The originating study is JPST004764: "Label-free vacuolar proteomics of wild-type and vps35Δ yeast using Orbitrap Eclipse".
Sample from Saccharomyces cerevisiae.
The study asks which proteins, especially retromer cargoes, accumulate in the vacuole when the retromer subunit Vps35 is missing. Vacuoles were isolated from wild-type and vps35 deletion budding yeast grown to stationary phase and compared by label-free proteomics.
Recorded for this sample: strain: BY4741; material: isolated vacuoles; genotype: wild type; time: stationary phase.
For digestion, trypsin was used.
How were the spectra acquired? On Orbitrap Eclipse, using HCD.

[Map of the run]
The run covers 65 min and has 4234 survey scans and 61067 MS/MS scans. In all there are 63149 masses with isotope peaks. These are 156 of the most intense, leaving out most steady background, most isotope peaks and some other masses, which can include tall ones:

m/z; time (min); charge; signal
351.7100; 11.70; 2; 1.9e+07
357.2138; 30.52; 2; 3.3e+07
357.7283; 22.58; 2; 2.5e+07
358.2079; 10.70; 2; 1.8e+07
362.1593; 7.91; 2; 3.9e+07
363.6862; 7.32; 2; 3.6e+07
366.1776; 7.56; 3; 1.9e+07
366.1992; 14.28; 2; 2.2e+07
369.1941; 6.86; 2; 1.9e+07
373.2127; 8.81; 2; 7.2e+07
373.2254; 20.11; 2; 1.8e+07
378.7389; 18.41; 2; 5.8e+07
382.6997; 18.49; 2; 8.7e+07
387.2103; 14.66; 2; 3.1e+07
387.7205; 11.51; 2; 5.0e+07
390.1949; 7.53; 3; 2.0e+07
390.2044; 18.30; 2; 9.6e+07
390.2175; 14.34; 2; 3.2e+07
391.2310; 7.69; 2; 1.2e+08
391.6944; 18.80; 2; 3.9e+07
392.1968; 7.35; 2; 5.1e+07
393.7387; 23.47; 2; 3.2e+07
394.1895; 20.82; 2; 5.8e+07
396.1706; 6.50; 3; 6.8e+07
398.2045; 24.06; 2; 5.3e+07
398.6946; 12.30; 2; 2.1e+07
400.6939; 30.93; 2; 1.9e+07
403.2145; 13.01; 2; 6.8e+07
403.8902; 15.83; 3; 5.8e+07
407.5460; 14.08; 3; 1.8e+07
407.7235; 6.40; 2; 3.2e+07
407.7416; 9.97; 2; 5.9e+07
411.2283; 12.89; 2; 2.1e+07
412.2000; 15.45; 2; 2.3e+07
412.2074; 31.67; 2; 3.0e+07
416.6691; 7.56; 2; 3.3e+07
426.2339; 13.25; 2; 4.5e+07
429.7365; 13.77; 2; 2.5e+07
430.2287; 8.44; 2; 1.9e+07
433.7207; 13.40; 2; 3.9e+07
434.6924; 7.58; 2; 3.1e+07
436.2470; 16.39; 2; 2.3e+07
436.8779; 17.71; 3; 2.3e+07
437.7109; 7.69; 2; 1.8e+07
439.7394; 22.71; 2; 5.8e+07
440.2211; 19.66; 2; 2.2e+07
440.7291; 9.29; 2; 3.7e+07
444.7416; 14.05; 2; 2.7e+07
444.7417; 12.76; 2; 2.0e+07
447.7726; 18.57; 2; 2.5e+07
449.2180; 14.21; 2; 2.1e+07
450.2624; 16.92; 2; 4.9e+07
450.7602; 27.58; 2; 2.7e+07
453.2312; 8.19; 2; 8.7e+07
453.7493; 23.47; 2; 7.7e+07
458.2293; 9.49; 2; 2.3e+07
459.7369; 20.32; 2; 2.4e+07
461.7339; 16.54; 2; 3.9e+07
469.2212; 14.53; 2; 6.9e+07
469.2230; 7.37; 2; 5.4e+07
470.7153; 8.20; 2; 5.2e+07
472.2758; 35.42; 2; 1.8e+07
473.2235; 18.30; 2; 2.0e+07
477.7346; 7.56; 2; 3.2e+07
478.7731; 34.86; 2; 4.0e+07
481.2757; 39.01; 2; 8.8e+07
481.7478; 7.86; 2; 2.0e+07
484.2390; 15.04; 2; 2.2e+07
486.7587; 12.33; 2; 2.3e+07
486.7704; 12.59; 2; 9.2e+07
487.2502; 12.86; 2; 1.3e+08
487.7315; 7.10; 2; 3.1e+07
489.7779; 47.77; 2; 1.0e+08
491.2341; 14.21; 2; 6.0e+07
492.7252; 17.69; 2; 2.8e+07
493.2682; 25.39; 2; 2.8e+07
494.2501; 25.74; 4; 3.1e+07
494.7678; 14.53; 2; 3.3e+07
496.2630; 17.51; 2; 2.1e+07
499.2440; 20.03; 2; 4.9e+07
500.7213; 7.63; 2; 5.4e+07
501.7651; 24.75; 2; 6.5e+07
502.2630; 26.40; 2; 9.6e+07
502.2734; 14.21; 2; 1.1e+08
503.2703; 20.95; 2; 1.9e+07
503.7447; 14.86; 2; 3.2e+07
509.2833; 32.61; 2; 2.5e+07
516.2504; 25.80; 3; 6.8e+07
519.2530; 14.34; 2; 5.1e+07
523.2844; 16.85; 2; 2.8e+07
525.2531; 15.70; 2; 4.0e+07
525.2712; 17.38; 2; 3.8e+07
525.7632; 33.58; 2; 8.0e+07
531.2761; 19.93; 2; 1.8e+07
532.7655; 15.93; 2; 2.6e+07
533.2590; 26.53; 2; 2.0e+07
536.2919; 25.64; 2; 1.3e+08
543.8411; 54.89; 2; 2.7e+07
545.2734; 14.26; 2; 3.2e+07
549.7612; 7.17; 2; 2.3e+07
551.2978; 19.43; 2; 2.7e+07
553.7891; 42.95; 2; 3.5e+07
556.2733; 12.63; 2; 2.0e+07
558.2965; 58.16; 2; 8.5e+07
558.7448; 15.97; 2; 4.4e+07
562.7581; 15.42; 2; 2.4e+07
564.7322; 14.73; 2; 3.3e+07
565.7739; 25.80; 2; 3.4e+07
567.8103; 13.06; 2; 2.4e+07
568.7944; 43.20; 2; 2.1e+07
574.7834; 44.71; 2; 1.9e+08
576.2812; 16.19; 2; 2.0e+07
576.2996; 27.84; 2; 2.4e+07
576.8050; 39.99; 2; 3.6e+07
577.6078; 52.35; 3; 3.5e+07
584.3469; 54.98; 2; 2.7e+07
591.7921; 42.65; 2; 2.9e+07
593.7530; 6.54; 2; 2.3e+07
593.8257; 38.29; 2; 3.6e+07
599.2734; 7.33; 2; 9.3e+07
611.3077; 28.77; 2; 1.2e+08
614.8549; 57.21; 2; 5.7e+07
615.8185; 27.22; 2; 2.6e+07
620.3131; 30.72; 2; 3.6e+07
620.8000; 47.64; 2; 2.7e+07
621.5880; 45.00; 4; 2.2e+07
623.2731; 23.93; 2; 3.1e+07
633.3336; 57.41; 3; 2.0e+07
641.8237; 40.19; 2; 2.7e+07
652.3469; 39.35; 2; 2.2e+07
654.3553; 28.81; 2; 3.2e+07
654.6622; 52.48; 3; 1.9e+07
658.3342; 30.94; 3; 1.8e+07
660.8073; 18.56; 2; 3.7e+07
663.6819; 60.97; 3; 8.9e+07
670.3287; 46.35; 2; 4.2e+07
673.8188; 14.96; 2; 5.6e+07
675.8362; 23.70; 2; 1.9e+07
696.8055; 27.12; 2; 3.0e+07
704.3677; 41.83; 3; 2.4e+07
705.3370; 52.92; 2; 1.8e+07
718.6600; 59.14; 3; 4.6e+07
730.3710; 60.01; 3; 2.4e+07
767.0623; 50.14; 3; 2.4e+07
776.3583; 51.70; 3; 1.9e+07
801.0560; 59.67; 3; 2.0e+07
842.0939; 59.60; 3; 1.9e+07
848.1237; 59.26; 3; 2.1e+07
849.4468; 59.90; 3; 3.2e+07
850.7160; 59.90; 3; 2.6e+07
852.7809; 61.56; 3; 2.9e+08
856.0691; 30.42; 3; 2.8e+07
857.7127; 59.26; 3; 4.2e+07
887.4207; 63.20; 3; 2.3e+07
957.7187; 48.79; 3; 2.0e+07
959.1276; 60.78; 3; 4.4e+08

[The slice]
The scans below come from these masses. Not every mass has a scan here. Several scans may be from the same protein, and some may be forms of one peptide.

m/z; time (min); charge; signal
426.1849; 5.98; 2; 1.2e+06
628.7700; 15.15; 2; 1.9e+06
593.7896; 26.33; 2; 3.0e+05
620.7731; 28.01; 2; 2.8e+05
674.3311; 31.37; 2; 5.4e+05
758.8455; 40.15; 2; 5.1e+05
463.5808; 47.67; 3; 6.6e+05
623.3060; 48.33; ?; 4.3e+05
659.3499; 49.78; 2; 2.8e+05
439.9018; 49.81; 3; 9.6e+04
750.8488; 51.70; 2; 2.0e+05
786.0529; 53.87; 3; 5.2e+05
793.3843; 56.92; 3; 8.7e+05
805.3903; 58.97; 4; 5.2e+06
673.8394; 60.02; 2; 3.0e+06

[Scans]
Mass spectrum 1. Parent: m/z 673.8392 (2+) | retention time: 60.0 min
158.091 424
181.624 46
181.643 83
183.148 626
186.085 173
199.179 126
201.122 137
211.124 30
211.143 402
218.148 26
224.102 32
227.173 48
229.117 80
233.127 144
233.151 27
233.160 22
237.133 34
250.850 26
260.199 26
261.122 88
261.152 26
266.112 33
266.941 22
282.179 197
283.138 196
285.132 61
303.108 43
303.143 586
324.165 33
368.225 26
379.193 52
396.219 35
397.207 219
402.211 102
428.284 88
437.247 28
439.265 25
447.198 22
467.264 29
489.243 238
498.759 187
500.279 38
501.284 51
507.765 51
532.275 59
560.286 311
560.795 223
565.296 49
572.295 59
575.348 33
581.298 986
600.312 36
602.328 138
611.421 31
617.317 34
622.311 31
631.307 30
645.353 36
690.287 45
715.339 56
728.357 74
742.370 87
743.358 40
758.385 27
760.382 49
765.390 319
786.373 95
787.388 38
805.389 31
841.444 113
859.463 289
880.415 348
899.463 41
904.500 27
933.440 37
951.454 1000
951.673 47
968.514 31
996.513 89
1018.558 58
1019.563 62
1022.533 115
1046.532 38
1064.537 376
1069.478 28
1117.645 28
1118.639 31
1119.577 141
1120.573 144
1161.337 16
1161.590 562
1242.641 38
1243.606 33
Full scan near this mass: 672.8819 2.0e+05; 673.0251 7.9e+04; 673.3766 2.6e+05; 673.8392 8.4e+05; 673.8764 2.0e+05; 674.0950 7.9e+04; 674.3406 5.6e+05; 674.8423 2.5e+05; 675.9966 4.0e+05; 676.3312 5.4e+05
Proposed peptide: NAPLADYLSVHF [secure]
Source protein: Probable circularly permuted 1,3-beta-glucanase YJL171C (TOH1, P46992)
Matched peaks: [(158.091, "a2"), (183.148, "PL-CO internal"), (186.085, "b2"), (201.122, "LS internal"), (211.143, "PL internal"), (237.133, "VH internal"), (266.112, "b3-NH3"), (282.179, "APL internal"), (283.138, "b3"), (285.132, "y2-H2O"), (303.143, "y2"), (324.165, "SVH internal"), (368.225, "a4"), (379.193, "b4-NH3"), (396.219, "b4"), (397.207, "PLAD internal"), (402.211, "y3"), (437.247, "LSVH internal"), (439.265, "a5"), (467.264, "b5"), (489.243, "y4"), (572.295, "y10-H2O++"), (581.298, "y10++"), (602.328, "y5"), (765.390, "y6"), (880.415, "y7"), (933.440, "y8-H2O"), (951.454, "y8"), (1046.532, "y9-H2O"), (1064.537, "y9"), (1161.590, "y10")]

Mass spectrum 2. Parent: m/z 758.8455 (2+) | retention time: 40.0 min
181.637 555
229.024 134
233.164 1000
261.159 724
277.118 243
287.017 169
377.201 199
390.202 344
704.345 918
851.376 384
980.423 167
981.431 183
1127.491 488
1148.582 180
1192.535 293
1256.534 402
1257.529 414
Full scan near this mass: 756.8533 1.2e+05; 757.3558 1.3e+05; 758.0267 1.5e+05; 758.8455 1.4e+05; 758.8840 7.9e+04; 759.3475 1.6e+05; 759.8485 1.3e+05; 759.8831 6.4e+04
Proposed peptide: LFEFEM[+15.9949]PTETEK [secure]
Source protein: Probable circularly permuted 1,3-beta-glucanase YJL171C (TOH1, P46992)
Matched peaks: [(233.164, "a2"), (261.159, "b2"), (277.118, "FE internal"), (377.201, "y3"), (390.202, "b3"), (704.345, "y6"), (851.376, "y7"), (980.423, "y8"), (981.431, "y8 isotope"), (1127.491, "y9"), (1192.535, "y10-CH4SO"), (1256.534, "y10"), (1257.529, "y10 isotope")]

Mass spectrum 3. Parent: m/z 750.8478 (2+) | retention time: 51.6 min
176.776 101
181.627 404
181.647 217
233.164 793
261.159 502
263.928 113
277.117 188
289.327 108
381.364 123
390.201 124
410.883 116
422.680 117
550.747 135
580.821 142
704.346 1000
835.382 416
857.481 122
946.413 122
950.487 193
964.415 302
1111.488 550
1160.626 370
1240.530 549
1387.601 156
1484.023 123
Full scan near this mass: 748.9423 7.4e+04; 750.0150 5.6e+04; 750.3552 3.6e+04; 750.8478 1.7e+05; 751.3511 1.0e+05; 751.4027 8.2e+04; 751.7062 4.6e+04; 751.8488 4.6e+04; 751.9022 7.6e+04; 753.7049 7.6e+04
Against scan 2, the neutral mass is about 16.00 Da lighter. The peaks in common include that scan's b2, b3 and y6. Shifted by that mass: that scan's y7 to 835.382, y8 to 964.415, y9 to 1111.488, y10 to 1240.530.
Proposed peptide: LFEFEMPTETEK [secure]
Source protein: Probable circularly permuted 1,3-beta-glucanase YJL171C (TOH1, P46992)
Matched peaks: [(233.164, "a2"), (261.159, "b2"), (277.117, "FE internal"), (390.201, "b3"), (704.346, "y6"), (835.382, "y7"), (946.413, "y8-H2O"), (964.415, "y8"), (1111.488, "y9"), (1240.530, "y10"), (1387.601, "y11")]

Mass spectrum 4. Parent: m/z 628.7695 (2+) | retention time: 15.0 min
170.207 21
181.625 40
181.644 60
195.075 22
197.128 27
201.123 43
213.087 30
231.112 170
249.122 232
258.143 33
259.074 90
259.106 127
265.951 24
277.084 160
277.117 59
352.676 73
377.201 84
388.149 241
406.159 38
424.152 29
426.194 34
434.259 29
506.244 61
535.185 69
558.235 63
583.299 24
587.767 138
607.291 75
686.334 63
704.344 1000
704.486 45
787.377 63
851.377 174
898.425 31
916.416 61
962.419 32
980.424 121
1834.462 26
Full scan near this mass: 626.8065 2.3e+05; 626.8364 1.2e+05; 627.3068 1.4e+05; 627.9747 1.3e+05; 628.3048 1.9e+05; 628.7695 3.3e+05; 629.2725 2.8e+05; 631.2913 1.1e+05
Relative to scan 2, this peptide measures about 260.15 Da lighter. Recurring here: that scan's y3, y6, y7 and y8.
Proposed peptide: EFEM[+15.9949]PTETEK [secure]
Source protein: Probable circularly permuted 1,3-beta-glucanase YJL171C (TOH1, P46992)
Matched peaks: [(249.122, "a2"), (258.143, "y2-H2O"), (259.074, "EM[+15.9949]-H2O internal"), (259.106, "b2-H2O"), (277.084, "EM[+15.9949] internal"), (277.117, "b2"), (352.676, "y6++"), (377.201, "y3"), (388.149, "b3-H2O"), (406.159, "b3"), (424.152, "FEM[+15.9949] internal"), (426.194, "y7++"), (506.244, "y4"), (535.185, "b4-H2O"), (558.235, "PTETE internal"), (607.291, "y5"), (686.334, "y6-H2O"), (704.344, "y6"), (787.377, "y7-CH4SO"), (851.377, "y7"), (962.419, "y8-H2O"), (980.424, "y8")]

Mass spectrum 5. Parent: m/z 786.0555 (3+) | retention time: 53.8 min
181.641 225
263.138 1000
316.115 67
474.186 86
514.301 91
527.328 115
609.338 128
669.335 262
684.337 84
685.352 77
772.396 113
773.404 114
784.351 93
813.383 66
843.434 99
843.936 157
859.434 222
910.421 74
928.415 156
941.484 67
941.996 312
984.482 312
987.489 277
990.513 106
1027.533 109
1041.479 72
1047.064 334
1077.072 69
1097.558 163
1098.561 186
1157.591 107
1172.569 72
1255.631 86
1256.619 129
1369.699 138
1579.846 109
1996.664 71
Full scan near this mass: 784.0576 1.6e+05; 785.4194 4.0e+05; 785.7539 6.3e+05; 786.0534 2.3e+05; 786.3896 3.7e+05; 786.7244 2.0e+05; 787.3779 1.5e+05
Proposed peptide: HTFQGIEDLGTGIQSYGYITR [probable]
Source protein: Probable circularly permuted 1,3-beta-glucanase YJL171C (TOH1, P46992)
Matched peaks: [(609.338, "y5"), (684.337, "b6"), (685.352, "b13++"), (772.396, "y6"), (813.383, "b7"), (859.434, "y7"), (910.421, "b8-H2O"), (928.415, "b8"), (987.489, "y8"), (1157.591, "y10"), (1369.699, "b13")]

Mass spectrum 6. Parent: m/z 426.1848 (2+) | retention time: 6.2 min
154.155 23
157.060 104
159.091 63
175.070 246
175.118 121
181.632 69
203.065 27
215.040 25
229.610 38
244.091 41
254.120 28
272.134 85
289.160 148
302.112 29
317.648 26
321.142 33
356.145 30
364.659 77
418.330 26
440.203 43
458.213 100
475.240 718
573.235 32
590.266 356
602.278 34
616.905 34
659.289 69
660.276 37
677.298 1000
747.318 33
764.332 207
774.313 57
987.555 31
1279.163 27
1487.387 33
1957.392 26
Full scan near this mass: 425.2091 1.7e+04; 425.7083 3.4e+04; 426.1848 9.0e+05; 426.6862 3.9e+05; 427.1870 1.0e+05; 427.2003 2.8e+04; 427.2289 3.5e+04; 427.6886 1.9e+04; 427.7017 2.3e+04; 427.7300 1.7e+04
Proposed peptide: SSSDWNR [secure]
Source protein: Probable circularly permuted 1,3-beta-glucanase YJL171C (TOH1, P46992)
Matched peaks: [(157.060, "b2-H2O"), (159.091, "immonium W"), (175.070, "b2"), (175.118, "y1"), (203.065, "SD internal"), (244.091, "b3-H2O"), (272.134, "y2-NH3"), (289.160, "y2"), (302.112, "DW internal"), (458.213, "y3-NH3"), (475.240, "y3"), (573.235, "y4-NH3"), (590.266, "y4"), (659.289, "y5-H2O"), (660.276, "y5-NH3"), (677.298, "y5"), (764.332, "y6")]

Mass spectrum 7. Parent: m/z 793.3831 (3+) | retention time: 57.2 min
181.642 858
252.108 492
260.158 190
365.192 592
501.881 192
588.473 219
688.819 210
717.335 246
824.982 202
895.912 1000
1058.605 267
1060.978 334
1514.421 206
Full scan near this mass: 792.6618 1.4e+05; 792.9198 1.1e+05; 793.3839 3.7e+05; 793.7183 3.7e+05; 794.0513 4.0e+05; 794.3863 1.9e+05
Proposed peptide: NHLYSTFHTFQGIEDLGTGIQ [probable]
Source protein: Probable circularly permuted 1,3-beta-glucanase YJL171C (TOH1, P46992)
Matched peaks: [(252.108, "b2"), (260.158, "y2"), (365.192, "b3"), (688.819, "b11++"), (717.335, "b12++"), (895.912, "b15++")]

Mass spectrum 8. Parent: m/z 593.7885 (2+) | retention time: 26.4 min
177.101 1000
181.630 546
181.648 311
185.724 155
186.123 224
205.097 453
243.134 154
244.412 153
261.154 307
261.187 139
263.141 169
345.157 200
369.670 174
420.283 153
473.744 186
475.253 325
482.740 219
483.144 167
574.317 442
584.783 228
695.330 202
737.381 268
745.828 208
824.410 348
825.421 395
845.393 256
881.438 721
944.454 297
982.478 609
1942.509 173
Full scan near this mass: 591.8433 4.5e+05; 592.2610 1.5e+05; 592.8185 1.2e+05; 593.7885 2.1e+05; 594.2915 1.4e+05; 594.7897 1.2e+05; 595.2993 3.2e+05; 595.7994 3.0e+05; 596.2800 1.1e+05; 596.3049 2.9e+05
Proposed peptide: GFTGSYVDVNK [secure]
Source protein: Probable circularly permuted 1,3-beta-glucanase YJL171C (TOH1, P46992)
Matched peaks: [(177.101, "a2"), (205.097, "b2"), (261.154, "y2"), (345.157, "b4-H2O"), (475.253, "y4"), (482.740, "y9-H2O++"), (574.317, "y5"), (584.783, "prec-H2O++"), (737.381, "y6"), (824.410, "y7"), (881.438, "y8"), (982.478, "y9")]

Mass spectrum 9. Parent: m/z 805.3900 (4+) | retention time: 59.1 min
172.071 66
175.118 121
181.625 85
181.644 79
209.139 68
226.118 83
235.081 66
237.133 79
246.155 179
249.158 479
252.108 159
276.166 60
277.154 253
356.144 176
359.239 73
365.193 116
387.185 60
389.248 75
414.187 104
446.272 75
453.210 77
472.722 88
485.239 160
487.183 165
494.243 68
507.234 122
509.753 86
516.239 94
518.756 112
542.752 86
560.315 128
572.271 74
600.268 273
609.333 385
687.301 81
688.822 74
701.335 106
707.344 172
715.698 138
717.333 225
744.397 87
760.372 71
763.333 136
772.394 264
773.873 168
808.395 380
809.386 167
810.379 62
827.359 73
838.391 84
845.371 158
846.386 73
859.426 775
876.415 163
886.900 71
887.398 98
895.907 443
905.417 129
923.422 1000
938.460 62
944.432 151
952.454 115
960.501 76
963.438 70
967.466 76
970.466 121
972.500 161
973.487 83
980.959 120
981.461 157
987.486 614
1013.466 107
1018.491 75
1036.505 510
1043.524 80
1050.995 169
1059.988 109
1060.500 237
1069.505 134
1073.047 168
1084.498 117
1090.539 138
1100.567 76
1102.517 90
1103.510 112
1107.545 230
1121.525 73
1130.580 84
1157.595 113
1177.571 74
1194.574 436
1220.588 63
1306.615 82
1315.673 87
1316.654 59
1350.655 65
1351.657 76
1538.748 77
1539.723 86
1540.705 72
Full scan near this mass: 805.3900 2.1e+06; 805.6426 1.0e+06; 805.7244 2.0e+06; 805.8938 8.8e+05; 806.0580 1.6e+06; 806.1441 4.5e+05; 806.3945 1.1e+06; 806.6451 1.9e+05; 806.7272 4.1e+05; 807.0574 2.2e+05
Relative to scan 7, this peptide measures about 840.40 Da heavier. The peaks in common include scan 7's b2, b3, b11++, b12++ and b15++. Moved by the same mass: scan 7's y2 to 1100.567 (y9 here).
Proposed peptide: NHLYSTFHTFQGIEDLGTGIQSYGYITR [secure]
Source protein: Probable circularly permuted 1,3-beta-glucanase YJL171C (TOH1, P46992)
Matched peaks: [(175.118, "y1"), (235.081, "b2-NH3"), (252.108, "b2"), (276.166, "y2"), (365.193, "b3"), (387.185, "DLGT internal"), (389.248, "y3"), (485.239, "y8-H2O++"), (494.243, "y8++"), (542.752, "b9-NH3++"), (609.333, "y5"), (688.822, "b11++"), (717.333, "b12++"), (772.394, "y6"), (773.873, "b13++"), (838.391, "b14++"), (846.386, "b7-NH3"), (859.426, "y7"), (886.900, "b15-H2O++"), (887.398, "b15-NH3++"), (895.907, "b15++"), (952.454, "b16++"), (970.466, "y8-NH3"), (980.959, "b17++"), (981.461, "b17++ isotope"), (987.486, "y8"), (1050.995, "b19-H2O++"), (1059.988, "b19++"), (1084.498, "b9-NH3"), (1100.567, "y9"), (1107.545, "b20-H2O++"), (1157.595, "y10"), (1315.673, "y12")]

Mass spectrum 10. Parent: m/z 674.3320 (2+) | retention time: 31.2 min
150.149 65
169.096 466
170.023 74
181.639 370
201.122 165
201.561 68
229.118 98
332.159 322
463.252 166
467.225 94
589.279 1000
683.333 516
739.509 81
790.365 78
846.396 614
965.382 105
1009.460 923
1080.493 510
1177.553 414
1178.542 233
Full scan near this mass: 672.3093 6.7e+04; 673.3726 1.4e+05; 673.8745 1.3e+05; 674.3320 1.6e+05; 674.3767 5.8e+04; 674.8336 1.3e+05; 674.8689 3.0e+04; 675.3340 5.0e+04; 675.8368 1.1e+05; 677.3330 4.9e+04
Proposed peptide: GIPAYYGYGGTTK [secure]
Source protein: Probable circularly permuted 1,3-beta-glucanase YJL171C (TOH1, P46992)
Matched peaks: [(169.096, "PA internal"), (332.159, "PAY internal"), (463.252, "y5"), (589.279, "y11++"), (683.333, "y7"), (846.396, "y8"), (1009.460, "y9"), (1080.493, "y10"), (1177.553, "y11")]

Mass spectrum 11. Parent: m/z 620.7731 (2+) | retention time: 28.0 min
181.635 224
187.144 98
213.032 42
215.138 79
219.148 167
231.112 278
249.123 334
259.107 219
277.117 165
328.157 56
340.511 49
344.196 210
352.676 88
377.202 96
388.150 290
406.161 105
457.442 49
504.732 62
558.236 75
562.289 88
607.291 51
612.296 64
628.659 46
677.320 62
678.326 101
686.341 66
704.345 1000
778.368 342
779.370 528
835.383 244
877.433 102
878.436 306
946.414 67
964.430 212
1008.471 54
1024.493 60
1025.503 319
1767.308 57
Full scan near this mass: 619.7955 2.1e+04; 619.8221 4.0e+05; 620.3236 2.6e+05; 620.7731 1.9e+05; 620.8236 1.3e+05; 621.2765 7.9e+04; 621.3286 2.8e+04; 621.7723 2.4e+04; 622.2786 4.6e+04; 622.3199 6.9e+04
Relative to scan 4, the neutral mass is about 15.99 Da lighter. The peaks in common include scan 4's b2, b3, y3, y5, y6 and y6++. Shifted by that mass: that scan's y7 to 835.383, y8 to 964.430.
Proposed peptide: EFEMPTETEK [secure]
Source protein: Probable circularly permuted 1,3-beta-glucanase YJL171C (TOH1, P46992)
Matched peaks: [(249.123, "a2"), (259.107, "b2-H2O"), (277.117, "b2"), (352.676, "y6++"), (377.202, "y3"), (388.150, "b3-H2O"), (406.161, "b3"), (558.236, "PTETE internal"), (607.291, "y5"), (686.341, "y6-H2O"), (704.345, "y6"), (835.383, "y7"), (946.414, "y8-H2O"), (964.430, "y8")]

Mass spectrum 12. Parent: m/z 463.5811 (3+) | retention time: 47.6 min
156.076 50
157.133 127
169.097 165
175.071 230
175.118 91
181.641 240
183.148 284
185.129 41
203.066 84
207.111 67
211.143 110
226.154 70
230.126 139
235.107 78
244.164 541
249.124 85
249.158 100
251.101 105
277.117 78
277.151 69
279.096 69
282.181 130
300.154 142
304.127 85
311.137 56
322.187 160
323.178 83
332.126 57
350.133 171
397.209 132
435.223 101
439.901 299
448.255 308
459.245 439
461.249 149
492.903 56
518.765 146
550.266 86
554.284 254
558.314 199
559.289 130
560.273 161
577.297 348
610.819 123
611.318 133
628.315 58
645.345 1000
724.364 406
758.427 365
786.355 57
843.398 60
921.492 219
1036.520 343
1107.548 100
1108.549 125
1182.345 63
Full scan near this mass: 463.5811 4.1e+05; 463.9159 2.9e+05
Proposed peptide: APLADYLSVHFR [secure]
Source protein: Probable circularly permuted 1,3-beta-glucanase YJL171C (TOH1, P46992)
Matched peaks: [(157.133, "LA-CO internal"), (169.097, "b2"), (175.118, "y1"), (183.148, "PL-CO internal"), (185.129, "LA internal"), (211.143, "PL internal"), (230.126, "y3++"), (251.101, "DY-CO internal"), (279.096, "DY internal"), (282.181, "b3"), (300.154, "LAD internal"), (322.187, "y2"), (323.178, "y5++"), (350.133, "ADY internal"), (397.209, "PLAD internal"), (439.901, "y11+++"), (459.245, "y3"), (461.249, "y7++"), (518.765, "y8++"), (554.284, "y9++"), (558.314, "y4"), (560.273, "PLADY internal"), (610.819, "y10++"), (611.318, "y10++ isotope"), (628.315, "y5-NH3"), (645.345, "y5"), (758.427, "y6"), (921.492, "y7"), (1036.520, "y8"), (1107.548, "y9"), (1108.549, "y9 isotope")]

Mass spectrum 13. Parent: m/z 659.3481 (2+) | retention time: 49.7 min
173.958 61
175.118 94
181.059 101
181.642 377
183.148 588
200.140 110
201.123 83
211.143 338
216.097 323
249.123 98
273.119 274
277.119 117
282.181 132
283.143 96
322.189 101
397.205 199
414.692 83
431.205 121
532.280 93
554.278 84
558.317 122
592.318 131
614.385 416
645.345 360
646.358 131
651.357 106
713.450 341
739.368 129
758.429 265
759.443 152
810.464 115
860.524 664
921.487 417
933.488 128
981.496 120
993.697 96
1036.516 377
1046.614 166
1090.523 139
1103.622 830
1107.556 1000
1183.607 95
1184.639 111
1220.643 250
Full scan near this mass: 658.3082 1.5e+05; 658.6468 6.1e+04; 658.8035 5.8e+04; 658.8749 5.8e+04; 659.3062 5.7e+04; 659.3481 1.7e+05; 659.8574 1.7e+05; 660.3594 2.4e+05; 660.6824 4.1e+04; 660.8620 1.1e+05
Against scan 12, the neutral mass is about 71.04 Da lighter. Shared peaks include that scan's y2, y4, y5, y6, y7, y8, y9 and y9++. Shifted by that mass: that scan's b3 to 211.143 (b2 here).
Proposed peptide: PLADYLSVHFR [secure]
Source protein: Probable circularly permuted 1,3-beta-glucanase YJL171C (TOH1, P46992)
Matched peaks: [(175.118, "y1"), (183.148, "a2"), (201.123, "LS internal"), (211.143, "b2"), (282.181, "b3"), (322.189, "y2"), (397.205, "b4"), (554.278, "y9++"), (558.317, "y4"), (645.345, "y5"), (758.429, "y6"), (921.487, "y7"), (1036.516, "y8"), (1090.523, "y9-NH3"), (1107.556, "y9"), (1220.643, "y10")]

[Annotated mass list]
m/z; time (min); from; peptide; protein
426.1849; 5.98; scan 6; SSSDWNR; TOH1
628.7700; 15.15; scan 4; EFEM[+15.9949]PTETEK; TOH1
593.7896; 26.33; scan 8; GFTGSYVDVNK; TOH1
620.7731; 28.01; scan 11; EFEMPTETEK; TOH1
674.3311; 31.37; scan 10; GIPAYYGYGGTTK; TOH1
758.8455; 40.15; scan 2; LFEFEM[+15.9949]PTETEK; TOH1
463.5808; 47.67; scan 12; APLADYLSVHFR; TOH1
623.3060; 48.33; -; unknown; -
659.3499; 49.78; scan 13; PLADYLSVHFR; TOH1
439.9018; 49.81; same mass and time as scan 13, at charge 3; PLADYLSVHFR; TOH1
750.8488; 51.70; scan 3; LFEFEMPTETEK; TOH1
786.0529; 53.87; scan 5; HTFQGIEDLGTGIQSYGYITR; TOH1
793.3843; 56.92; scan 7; NHLYSTFHTFQGIEDLGTGIQ; TOH1
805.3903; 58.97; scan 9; NHLYSTFHTFQGIEDLGTGIQSYGYITR; TOH1
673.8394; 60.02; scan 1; NAPLADYLSVHF; TOH1

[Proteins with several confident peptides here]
- Scans 1, 2, 3, 4, 5, 6, 7, 8, 9, 10, 11, 12 and 13: 11 peptides of Probable circularly permuted 1,3-beta-glucanase YJL171C (TOH1, P46992). These scans cover residues 34-44, 68-80, 103-109, 192-204, 207-218 and 272-299 of its 396 residues.